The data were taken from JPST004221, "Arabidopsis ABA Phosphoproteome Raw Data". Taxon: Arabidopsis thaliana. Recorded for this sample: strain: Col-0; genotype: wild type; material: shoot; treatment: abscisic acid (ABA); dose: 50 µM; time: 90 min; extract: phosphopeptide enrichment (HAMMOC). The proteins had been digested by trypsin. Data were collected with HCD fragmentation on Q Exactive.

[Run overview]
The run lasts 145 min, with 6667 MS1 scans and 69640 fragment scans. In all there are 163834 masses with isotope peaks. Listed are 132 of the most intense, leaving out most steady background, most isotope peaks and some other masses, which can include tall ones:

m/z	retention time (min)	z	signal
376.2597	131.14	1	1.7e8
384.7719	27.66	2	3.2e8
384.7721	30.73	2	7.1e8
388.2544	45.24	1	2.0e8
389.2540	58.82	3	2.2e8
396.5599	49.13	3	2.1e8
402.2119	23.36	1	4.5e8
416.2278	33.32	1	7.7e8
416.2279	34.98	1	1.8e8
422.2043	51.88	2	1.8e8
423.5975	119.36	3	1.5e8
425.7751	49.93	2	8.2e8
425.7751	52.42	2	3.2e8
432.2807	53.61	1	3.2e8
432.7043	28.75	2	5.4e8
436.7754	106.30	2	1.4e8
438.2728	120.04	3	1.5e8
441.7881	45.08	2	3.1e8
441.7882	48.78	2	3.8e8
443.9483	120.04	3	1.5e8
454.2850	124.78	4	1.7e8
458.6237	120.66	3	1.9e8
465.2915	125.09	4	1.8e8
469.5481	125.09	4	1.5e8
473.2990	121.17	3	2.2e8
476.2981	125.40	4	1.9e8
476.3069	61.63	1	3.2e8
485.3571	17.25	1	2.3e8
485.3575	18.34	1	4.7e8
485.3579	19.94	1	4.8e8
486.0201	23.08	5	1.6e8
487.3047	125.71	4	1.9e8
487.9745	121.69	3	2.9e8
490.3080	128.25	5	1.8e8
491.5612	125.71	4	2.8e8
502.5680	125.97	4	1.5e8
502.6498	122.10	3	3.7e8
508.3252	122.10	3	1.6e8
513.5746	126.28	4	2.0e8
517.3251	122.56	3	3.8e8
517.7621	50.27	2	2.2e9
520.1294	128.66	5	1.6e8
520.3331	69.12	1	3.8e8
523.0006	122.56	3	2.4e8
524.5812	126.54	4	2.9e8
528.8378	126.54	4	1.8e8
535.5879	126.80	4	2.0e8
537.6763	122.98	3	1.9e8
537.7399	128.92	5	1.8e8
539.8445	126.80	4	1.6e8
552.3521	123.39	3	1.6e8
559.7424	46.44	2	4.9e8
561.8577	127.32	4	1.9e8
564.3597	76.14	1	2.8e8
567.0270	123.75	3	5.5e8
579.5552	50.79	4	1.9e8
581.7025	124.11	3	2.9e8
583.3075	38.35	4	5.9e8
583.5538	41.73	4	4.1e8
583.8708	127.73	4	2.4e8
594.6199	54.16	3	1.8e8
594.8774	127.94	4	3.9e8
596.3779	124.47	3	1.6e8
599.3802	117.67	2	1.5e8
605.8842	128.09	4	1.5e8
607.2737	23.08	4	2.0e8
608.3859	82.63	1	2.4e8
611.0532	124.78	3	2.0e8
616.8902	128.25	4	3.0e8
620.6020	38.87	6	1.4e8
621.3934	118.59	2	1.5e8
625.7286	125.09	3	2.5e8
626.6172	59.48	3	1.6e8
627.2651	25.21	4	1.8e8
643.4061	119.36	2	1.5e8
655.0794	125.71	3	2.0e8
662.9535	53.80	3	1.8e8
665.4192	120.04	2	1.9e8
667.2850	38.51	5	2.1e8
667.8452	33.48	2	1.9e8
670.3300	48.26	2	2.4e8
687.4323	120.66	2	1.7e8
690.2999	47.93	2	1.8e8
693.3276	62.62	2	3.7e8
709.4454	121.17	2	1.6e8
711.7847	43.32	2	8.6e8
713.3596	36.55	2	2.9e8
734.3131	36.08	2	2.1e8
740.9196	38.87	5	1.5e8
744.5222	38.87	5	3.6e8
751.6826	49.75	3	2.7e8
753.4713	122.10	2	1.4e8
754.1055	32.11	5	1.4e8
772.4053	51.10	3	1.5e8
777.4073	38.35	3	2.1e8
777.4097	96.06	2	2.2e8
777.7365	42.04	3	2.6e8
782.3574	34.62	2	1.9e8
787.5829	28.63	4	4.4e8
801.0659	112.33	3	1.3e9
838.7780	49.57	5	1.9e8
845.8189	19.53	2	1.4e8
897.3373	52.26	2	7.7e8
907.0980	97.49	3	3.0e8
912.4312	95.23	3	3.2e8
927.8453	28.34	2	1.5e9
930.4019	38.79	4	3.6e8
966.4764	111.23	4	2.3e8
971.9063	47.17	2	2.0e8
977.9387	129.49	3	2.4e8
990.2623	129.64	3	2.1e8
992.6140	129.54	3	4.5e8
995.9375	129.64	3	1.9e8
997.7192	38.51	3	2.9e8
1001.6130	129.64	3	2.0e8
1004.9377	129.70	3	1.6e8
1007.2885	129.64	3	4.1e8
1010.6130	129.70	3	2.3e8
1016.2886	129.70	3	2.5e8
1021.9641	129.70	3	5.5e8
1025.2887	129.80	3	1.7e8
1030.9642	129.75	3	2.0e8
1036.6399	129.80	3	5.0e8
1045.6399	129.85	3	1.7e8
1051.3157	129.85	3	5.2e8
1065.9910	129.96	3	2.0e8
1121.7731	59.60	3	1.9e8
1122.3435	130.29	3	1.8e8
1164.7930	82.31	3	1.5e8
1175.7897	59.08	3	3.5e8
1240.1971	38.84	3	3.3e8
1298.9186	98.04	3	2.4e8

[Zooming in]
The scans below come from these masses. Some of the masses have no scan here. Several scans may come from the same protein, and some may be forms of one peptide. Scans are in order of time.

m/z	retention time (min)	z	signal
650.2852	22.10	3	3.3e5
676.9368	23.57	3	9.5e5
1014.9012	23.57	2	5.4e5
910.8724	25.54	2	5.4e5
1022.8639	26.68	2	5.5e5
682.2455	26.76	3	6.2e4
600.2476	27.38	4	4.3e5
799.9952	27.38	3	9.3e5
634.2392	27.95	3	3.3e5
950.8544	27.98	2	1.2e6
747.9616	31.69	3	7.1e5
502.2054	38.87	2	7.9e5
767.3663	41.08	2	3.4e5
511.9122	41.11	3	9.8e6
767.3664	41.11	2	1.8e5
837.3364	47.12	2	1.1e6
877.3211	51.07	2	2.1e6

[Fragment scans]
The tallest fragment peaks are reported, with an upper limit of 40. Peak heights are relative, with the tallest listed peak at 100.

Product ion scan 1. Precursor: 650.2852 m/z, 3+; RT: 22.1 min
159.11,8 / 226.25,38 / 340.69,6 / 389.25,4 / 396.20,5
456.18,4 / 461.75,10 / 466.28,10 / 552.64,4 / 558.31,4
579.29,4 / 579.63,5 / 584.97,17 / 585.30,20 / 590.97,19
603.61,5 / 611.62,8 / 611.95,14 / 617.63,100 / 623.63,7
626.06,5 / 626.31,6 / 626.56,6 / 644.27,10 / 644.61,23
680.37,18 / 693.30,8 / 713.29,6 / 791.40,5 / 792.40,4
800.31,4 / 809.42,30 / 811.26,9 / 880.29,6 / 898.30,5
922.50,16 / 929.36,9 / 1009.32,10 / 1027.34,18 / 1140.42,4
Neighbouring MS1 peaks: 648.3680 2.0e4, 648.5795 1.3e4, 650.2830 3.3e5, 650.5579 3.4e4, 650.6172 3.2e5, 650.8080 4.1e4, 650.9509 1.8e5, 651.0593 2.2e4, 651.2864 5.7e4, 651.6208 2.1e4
Ions assigned:
| m/z | ion |
|---|---|
| 389.25 | y3 +NKK |
| 680.37 | y5 +YQ |
| 340.69 | y5++ |
| 809.42 | y6 +E |
| 922.50 | y7 +I |
| 461.75 | y7++ |
| 811.26 | b7 |
| 898.30 | b8 +S |
| 1027.34 | b9 +E |
| 1140.42 | b10 +I |
| 791.40 | y6-H2O |
| 792.40 | y6-NH3 |
| 713.29 | b7-H3PO4 |
| 800.31 | b8-H3PO4 |
| 880.29 | b8-H2O |
| 929.36 | b9-H3PO4 |
| 1009.32 | b9-H2O |
| 617.63 | precursor-H3PO4+++ |
| 644.27 | precursor-H2O+++ |
| 644.61 | precursor-H2O+++ M+1 |
Peptide candidates:
1. AARDS[Phospho]DDSEIEYQNKK | 0.90
Source protein: Pre-mRNA-splicing factor (At3g49601, B3H6J5)

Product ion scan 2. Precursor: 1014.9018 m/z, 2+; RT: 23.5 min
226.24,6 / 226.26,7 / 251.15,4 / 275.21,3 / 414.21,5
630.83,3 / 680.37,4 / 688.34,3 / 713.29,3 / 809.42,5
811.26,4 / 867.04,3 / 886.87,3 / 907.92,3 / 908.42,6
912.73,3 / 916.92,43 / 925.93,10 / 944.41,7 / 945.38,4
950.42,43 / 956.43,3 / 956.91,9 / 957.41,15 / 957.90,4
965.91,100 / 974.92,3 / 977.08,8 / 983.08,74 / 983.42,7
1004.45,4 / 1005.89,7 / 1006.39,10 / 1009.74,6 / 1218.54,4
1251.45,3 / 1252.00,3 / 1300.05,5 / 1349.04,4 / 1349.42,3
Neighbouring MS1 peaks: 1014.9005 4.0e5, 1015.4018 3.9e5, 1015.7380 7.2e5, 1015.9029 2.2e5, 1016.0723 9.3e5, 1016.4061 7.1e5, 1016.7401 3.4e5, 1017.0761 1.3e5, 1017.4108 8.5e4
Relative to scan 1, this peptide measures about 79.96 Da heavier. Shared peaks include that scan's b7, y5 and y6.
Ions assigned:
| m/z | ion |
|---|---|
| 275.21 | y2 +KK |
| 680.37 | y5 +YQN |
| 809.42 | y6 +E |
| 1218.54 | y9 +S[Phospho]EI |
| 414.21 | b4 |
| 811.26 | b7 +S[Phospho]DD |
| 1349.42 | b11 |
| 713.29 | b7-H3PO4 |
| 1251.45 | b11-H3PO4 |
| 965.91 | precursor-H3PO4++ |
| 1005.89 | precursor-H2O++ |
| 1006.39 | precursor-NH3++ |
Peptide candidates:
1. AARDS[Phospho]DDS[Phospho]EIEYQNKK | 0.90
Source protein: Pre-mRNA-splicing factor (At3g49601, B3H6J5)

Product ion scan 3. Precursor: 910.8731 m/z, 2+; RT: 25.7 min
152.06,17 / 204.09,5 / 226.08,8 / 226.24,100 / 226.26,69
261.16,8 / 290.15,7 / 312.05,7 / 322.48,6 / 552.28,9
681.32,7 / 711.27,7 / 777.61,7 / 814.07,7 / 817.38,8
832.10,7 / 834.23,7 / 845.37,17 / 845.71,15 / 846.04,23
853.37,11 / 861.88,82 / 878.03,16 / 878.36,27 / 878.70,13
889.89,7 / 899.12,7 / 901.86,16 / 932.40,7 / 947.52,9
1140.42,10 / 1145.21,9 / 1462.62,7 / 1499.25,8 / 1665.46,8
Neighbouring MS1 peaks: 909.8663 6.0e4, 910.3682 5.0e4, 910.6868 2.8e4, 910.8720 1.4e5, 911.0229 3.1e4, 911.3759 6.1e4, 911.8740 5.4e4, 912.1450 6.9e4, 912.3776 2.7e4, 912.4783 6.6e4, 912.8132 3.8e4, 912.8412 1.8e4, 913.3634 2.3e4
Ions assigned:
| m/z | ion |
|---|---|
| 261.16 | y2 +NK |
| 552.28 | y4 +YQ |
| 681.32 | y5 +E |
| 1140.42 | b10 |
| 1462.62 | b13-H3PO4 |
| 861.88 | precursor-H3PO4++ |
| 901.86 | precursor-H2O++ |
Peptide candidates:
1. AARDS[Phospho]DDSEIEYQNK | 0.40
2. AARDSDDS[Phospho]EIEYQNK | 0.20
Too few site-determining ions to place the modification firmly.
Source protein: Pre-mRNA-splicing factor (At3g49601, B3H6J5), if the peptide is right

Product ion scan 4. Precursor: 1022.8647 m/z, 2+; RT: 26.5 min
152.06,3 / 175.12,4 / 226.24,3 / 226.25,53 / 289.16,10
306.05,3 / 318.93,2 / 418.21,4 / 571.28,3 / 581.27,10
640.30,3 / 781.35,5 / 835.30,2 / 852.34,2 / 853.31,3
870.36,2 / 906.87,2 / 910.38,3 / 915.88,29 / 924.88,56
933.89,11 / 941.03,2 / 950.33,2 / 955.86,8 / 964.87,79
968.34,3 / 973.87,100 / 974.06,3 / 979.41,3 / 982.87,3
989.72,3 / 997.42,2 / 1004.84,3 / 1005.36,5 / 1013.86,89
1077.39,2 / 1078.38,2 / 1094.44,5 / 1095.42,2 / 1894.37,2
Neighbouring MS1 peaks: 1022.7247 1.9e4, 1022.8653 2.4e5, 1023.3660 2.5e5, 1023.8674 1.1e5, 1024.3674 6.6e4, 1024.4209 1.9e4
Ions assigned:
| m/z | ion |
|---|---|
| 175.12 | y1 +R |
| 289.16 | y2 +N |
| 418.21 | y3 +E |
| 581.27 | y4 +Y |
| 781.35 | y6 +AE |
| 910.38 | y7 +E |
| 1077.39 | y8 +S[Phospho] |
| 571.28 | b5 |
| 853.31 | b7 +S[Phospho]D |
| 968.34 | b8 +D |
| 979.41 | y8-H3PO4 |
| 1094.44 | y9-H3PO4 |
| 640.30 | b6-H3PO4 |
| 835.30 | b7-H2O |
| 870.36 | b8-H3PO4 |
| 950.33 | b8-H2O |
| 973.87 | precursor-H3PO4++ |
| 1013.86 | precursor-H2O++ |
Peptide candidates:
1. EVARDS[Phospho]DDS[Phospho]EAEYENR | 0.99
Source protein: Pre-mRNA-splicing factor (At3g49601, B3H6J5)

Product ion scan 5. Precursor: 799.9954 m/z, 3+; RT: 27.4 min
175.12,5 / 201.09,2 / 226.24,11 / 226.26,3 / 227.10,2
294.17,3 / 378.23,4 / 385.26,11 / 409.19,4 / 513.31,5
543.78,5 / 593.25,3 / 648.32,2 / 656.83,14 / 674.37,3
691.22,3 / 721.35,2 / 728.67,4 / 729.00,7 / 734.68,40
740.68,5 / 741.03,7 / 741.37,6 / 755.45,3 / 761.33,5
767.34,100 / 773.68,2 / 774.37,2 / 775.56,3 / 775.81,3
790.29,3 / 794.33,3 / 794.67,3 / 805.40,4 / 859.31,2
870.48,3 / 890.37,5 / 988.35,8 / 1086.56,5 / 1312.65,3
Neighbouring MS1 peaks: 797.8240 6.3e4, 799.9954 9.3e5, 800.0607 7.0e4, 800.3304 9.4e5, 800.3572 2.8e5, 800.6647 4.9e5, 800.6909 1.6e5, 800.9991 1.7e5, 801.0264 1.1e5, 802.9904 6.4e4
Ions assigned:
| m/z | ion |
|---|---|
| 175.12 | y1 +R |
| 385.26 | y3 +PL |
| 513.31 | y4 +Q |
| 755.45 | y6 +NK |
| 378.23 | y6++ |
| 870.48 | y7 +D |
| 1086.56 | y9 +SE |
| 543.78 | y9++ |
| 1312.65 | y11 +PE |
| 656.83 | y11++ |
| 721.35 | y12++ +E |
| 294.17 | b2 +RH |
| 409.19 | b3 +D |
| 691.22 | b5 +S[Phospho]D |
| 790.29 | b6 +V |
| 648.32 | y11-NH3++ |
| 805.40 | y14-H3PO4++ |
| 593.25 | b5-H3PO4 |
| 859.31 | b7-H3PO4 |
| 988.35 | b8-H3PO4 |
| 767.34 | precursor-H3PO4+++ |
| 794.33 | precursor-NH3+++ |
| 227.10 | int EP |
Peptide candidates:
1. RHDS[Phospho]DVS[Phospho]EPESEDNKQPLR | 0.99
Source protein: Pre-mRNA-splicing factor (At3g49601, B3H6J5)

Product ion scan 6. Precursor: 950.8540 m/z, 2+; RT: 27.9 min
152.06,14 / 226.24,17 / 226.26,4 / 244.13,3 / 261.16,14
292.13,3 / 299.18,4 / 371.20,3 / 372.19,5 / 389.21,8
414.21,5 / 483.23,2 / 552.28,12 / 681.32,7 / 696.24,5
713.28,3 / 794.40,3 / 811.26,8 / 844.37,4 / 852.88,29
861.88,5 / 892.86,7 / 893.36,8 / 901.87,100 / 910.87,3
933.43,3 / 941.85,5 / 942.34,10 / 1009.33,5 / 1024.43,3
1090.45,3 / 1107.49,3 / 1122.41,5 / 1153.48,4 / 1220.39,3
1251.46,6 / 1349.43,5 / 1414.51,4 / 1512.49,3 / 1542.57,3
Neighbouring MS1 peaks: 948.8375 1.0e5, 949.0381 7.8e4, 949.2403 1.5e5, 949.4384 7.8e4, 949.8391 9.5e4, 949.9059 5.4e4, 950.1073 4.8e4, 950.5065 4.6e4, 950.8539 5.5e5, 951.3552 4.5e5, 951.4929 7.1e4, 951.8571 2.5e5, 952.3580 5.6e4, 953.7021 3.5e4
Against scan 2, the neutral mass is about 128.10 Da lighter. Shared peaks include scan 2's b4, b7 and b11. Moved by the same mass: that scan's y5 to 552.28 (y4 here), y6 to 681.32 (y5 here), y9 to 1090.45 (y8 here).
Ions assigned:
| m/z | ion |
|---|---|
| 261.16 | y2 +NK |
| 389.21 | y3 +Q |
| 552.28 | y4 +Y |
| 681.32 | y5 +E |
| 794.40 | y6 +I |
| 1090.45 | y8 +S[Phospho]E |
| 299.18 | b3 +AAR |
| 414.21 | b4 +D |
| 696.24 | b6 +S[Phospho]D |
| 811.26 | b7 +D |
| 1220.39 | b10 +S[Phospho]EI |
| 1349.43 | b11 +E |
| 1512.49 | b12 +Y |
| 244.13 | y2-NH3 |
| 371.20 | y3-H2O |
| 372.19 | y3-NH3 |
| 1107.49 | y9-H3PO4 |
| 483.23 | b5-H3PO4 |
| 713.28 | b7-H3PO4 |
| 1009.33 | b9-H3PO4 |
| 1122.41 | b10-H3PO4 |
| 1251.46 | b11-H3PO4 |
| 1414.51 | b12-H3PO4 |
| 1542.57 | b13-H3PO4 |
| 901.87 | precursor-H3PO4++ |
| 941.85 | precursor-H2O++ |
| 942.34 | precursor-NH3++ |
| 292.13 | int YQ |
Peptide candidates:
1. AARDS[Phospho]DDS[Phospho]EIEYQNK | 0.99
Source protein: Pre-mRNA-splicing factor (At3g49601, B3H6J5)

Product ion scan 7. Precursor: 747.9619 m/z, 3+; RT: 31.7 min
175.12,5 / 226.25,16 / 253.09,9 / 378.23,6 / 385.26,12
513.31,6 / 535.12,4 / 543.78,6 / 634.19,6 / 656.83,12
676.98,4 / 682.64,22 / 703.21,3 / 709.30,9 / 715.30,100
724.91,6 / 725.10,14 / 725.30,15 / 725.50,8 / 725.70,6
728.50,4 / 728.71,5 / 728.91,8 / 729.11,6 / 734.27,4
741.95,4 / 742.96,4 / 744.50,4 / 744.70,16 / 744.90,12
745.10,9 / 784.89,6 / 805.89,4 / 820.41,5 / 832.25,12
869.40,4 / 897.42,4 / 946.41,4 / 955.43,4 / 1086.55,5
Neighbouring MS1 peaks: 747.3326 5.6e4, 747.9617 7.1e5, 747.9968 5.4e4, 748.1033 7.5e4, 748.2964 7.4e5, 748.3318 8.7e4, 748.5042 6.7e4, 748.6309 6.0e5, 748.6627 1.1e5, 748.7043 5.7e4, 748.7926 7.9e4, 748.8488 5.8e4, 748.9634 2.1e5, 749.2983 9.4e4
Compared with scan 5, the neutral mass is about 156.10 Da lighter. Recurring here: that scan's y1, y3, y4, y6++, y9, y9++ and y11++. Moved by the same mass: that scan's b3 to 253.09 (b2 here), b5 to 535.12 (b4 here), b6 to 634.19 (b5 here).
Ions assigned:
| m/z | ion |
|---|---|
| 175.12 | y1 +R |
| 385.26 | y3 +PL |
| 513.31 | y4 +Q |
| 378.23 | y6++ +NK |
| 1086.55 | y9 +SED |
| 543.78 | y9++ |
| 656.83 | y11++ +PE |
| 253.09 | b2 +HD |
| 535.12 | b4 +S[Phospho]D |
| 634.19 | b5 +V |
| 946.41 | y16-H3PO4++ |
| 703.21 | b6-H3PO4 |
| 832.25 | b7-H3PO4 |
| 715.30 | precursor-H3PO4+++ |
| 741.95 | precursor-H2O+++ |
Peptide candidates:
1. HDS[Phospho]DVS[Phospho]EPESEDNKQPLR | 0.99
Source protein: Pre-mRNA-splicing factor (At3g49601, B3H6J5)

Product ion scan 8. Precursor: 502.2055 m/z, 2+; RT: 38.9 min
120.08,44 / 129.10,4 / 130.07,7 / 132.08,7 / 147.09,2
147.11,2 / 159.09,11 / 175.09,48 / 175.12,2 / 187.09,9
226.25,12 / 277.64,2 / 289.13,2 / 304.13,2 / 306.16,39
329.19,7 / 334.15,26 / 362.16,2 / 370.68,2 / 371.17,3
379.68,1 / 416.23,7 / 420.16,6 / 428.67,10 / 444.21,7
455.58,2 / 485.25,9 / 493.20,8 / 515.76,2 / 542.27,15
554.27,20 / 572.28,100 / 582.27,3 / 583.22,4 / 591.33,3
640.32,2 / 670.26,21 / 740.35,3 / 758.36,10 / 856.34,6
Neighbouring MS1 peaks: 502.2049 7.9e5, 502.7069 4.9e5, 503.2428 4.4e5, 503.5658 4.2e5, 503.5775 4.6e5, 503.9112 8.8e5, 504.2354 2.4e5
Ions assigned:
| m/z | ion |
|---|---|
| 175.12 | y1 +R |
| 329.19 | y3 +PG |
| 416.23 | y4 +S |
| 583.22 | y5 +S[Phospho] |
| 670.26 | y6 +S |
| 856.34 | y7 +W |
| 428.67 | y7++ |
| 334.15 | b2 +FW |
| 485.25 | y5-H3PO4 |
| 572.28 | y6-H3PO4 |
| 758.36 | y7-H3PO4 |
| 379.68 | y7-H3PO4++ |
| 420.16 | y7-NH3++ |
| 306.16 | a2 |
| 493.20 | precursor-H2O++ |
| 120.08 | imm(F) |
| 159.09 | imm(W) |
Peptide candidates:
1. FWSS[Phospho]SPGR | 0.95
Source protein: Zinc finger CCCH domain-containing protein 55 (At5g12440, Q94CJ8)

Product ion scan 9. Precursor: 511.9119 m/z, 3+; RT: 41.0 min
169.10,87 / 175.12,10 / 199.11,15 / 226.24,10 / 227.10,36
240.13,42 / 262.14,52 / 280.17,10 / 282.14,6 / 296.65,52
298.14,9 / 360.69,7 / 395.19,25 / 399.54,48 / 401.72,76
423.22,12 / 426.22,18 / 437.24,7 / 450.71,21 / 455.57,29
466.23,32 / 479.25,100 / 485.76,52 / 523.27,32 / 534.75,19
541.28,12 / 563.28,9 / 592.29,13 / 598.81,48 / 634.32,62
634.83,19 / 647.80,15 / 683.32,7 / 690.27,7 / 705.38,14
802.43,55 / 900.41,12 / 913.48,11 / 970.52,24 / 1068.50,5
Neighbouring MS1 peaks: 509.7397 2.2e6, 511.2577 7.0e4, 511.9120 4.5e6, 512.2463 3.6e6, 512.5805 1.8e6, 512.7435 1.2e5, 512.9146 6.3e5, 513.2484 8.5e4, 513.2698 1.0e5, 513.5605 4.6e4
Ions assigned:
| m/z | ion |
|---|---|
| 175.12 | y1 +R |
| 426.22 | y4 +GGH |
| 523.27 | y5 +P |
| 262.14 | y5++ |
| 690.27 | y6 +S[Phospho] |
| 900.41 | y8 +PL |
| 450.71 | y8++ |
| 1068.50 | y10 +PA |
| 534.75 | y10++ |
| 647.80 | y12++ +PE |
| 683.32 | y13++ +A |
| 169.10 | b2 +AP |
| 240.13 | b3 +A |
| 466.23 | b5 +PE |
| 563.28 | b6 +P |
| 634.32 | b7 +A |
| 592.29 | y6-H3PO4 |
| 296.65 | y6-H3PO4++ |
| 705.38 | y7-H3PO4 |
| 802.43 | y8-H3PO4 |
| 401.72 | y8-H3PO4++ |
| 437.24 | y9-H3PO4++ |
| 970.52 | y10-H3PO4 |
| 485.76 | y10-H3PO4++ |
| 598.81 | y12-H3PO4++ |
| 913.48 | b10-H3PO4 |
| 479.25 | precursor-H3PO4+++ |
| 199.11 | int PE-CO |
| 227.10 | int PE |
| 298.14 | int APE |
| 395.19 | int PAPE |
Peptide candidates:
1. APAPEPAPLS[Phospho]PGGHR | 0.98
Source protein: Uncharacterized protein At3g60930, chloroplastic (At3g60930, Q9LEX8)

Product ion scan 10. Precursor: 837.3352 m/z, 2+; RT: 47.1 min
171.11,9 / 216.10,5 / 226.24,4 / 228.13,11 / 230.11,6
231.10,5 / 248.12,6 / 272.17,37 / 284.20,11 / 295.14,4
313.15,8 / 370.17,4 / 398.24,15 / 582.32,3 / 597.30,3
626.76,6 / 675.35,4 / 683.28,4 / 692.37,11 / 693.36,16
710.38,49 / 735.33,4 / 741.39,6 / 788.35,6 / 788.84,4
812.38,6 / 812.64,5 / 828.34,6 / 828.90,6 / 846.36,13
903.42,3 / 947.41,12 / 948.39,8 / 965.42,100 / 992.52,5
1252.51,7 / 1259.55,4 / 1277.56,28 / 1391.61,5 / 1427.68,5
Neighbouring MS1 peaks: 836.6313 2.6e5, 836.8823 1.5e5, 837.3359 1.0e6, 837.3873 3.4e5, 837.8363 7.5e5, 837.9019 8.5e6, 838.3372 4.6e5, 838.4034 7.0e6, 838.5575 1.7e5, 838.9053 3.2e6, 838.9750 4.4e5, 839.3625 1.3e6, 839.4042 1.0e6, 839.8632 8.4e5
Ions assigned:
| m/z | ion |
|---|---|
| 272.17 | y2 +PR |
| 741.39 | y7 |
| 1252.51 | y11 |
| 626.76 | y11++ |
| 370.17 | y3-NH3 |
| 788.35 | precursor-H3PO4++ |
| 828.34 | precursor-H2O++ |
Peptide candidates:
1. GNYSPC[Carbamidomethyl]SS[Phospho]PSGIDPR | 0.45
2. GNYSPC[Carbamidomethyl]S[Phospho]SPSGIDPR | 0.10
Too few site-determining ions to place the modification firmly.
Source protein: Zinc finger CCCH domain-containing protein 55 (At5g12440, Q94CJ8), if the peptide is right

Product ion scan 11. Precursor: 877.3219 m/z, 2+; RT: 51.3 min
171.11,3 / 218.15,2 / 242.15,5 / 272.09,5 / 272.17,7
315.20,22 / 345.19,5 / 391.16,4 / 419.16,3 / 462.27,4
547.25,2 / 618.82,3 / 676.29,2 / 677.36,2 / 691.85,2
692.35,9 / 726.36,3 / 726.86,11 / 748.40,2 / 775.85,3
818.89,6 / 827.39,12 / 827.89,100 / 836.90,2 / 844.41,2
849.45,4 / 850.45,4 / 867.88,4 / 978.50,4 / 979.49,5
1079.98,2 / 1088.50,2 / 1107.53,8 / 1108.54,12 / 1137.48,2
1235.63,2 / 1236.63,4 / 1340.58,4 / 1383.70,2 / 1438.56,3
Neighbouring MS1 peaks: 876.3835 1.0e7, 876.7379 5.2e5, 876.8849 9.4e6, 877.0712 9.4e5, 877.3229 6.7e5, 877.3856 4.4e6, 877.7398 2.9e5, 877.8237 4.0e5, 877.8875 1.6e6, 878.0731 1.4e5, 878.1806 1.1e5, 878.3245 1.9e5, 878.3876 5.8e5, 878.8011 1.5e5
Ions assigned:
| m/z | ion |
|---|---|
| 272.17 | y2 +PR |
Peptide candidates:
1. GNYS[Phospho]PC[Carbamidomethyl]SS[Phospho]PSGIDPR | 0.35
2. GNYS[Phospho]PC[Carbamidomethyl]SSPS[Phospho]GIDPR | 0.10
3. GNYS[Phospho]PC[Carbamidomethyl]S[Phospho]SPSGIDPR | 0.10
Too few site-determining ions to place the modification firmly.
Source protein: Zinc finger CCCH domain-containing protein 55 (At5g12440, Q94CJ8), if the peptide is right

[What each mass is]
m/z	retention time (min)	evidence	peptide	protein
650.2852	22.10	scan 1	AARDS[Phospho]DDSEIEYQNKK	Pre-mRNA-splicing factor (B3H6J5)
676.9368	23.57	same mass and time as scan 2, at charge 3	AARDS[Phospho]DDS[Phospho]EIEYQNKK	Pre-mRNA-splicing factor (B3H6J5)
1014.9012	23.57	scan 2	AARDS[Phospho]DDS[Phospho]EIEYQNKK	Pre-mRNA-splicing factor (B3H6J5)
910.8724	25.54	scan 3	AARDS[Phospho]DDSEIEYQNK (only a guess)	Pre-mRNA-splicing factor (B3H6J5), if the peptide is right
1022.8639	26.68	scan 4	EVARDS[Phospho]DDS[Phospho]EAEYENR	Pre-mRNA-splicing factor (B3H6J5)
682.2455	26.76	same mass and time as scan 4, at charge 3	EVARDS[Phospho]DDS[Phospho]EAEYENR	Pre-mRNA-splicing factor (B3H6J5)
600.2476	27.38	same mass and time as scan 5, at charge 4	RHDS[Phospho]DVS[Phospho]EPESEDNKQPLR	Pre-mRNA-splicing factor (B3H6J5)
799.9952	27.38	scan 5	RHDS[Phospho]DVS[Phospho]EPESEDNKQPLR	Pre-mRNA-splicing factor (B3H6J5)
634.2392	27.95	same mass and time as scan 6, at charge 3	AARDS[Phospho]DDS[Phospho]EIEYQNK	Pre-mRNA-splicing factor (B3H6J5)
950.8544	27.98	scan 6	AARDS[Phospho]DDS[Phospho]EIEYQNK	Pre-mRNA-splicing factor (B3H6J5)
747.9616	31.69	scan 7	HDS[Phospho]DVS[Phospho]EPESEDNKQPLR	Pre-mRNA-splicing factor (B3H6J5)
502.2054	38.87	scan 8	FWSS[Phospho]SPGR	At5g12440
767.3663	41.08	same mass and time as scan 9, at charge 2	APAPEPAPLS[Phospho]PGGHR	At3g60930
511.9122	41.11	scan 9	APAPEPAPLS[Phospho]PGGHR	At3g60930
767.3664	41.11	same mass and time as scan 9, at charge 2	APAPEPAPLS[Phospho]PGGHR	At3g60930
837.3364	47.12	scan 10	GNYSPC[Carbamidomethyl]SS[Phospho]PSGIDPR (only a guess)	At5g12440, if the peptide is right
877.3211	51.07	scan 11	GNYS[Phospho]PC[Carbamidomethyl]SS[Phospho]PSGIDPR (only a guess)	At5g12440, if the peptide is right

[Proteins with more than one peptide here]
- Scans 1, 2, 4, 5, 6 and 7: 5 peptides of Pre-mRNA-splicing factor (At3g49601, B3H6J5). These scans cover residues 338-356, 391-406 and 445-460 of its 591 residues. Scan 3 may belong here too.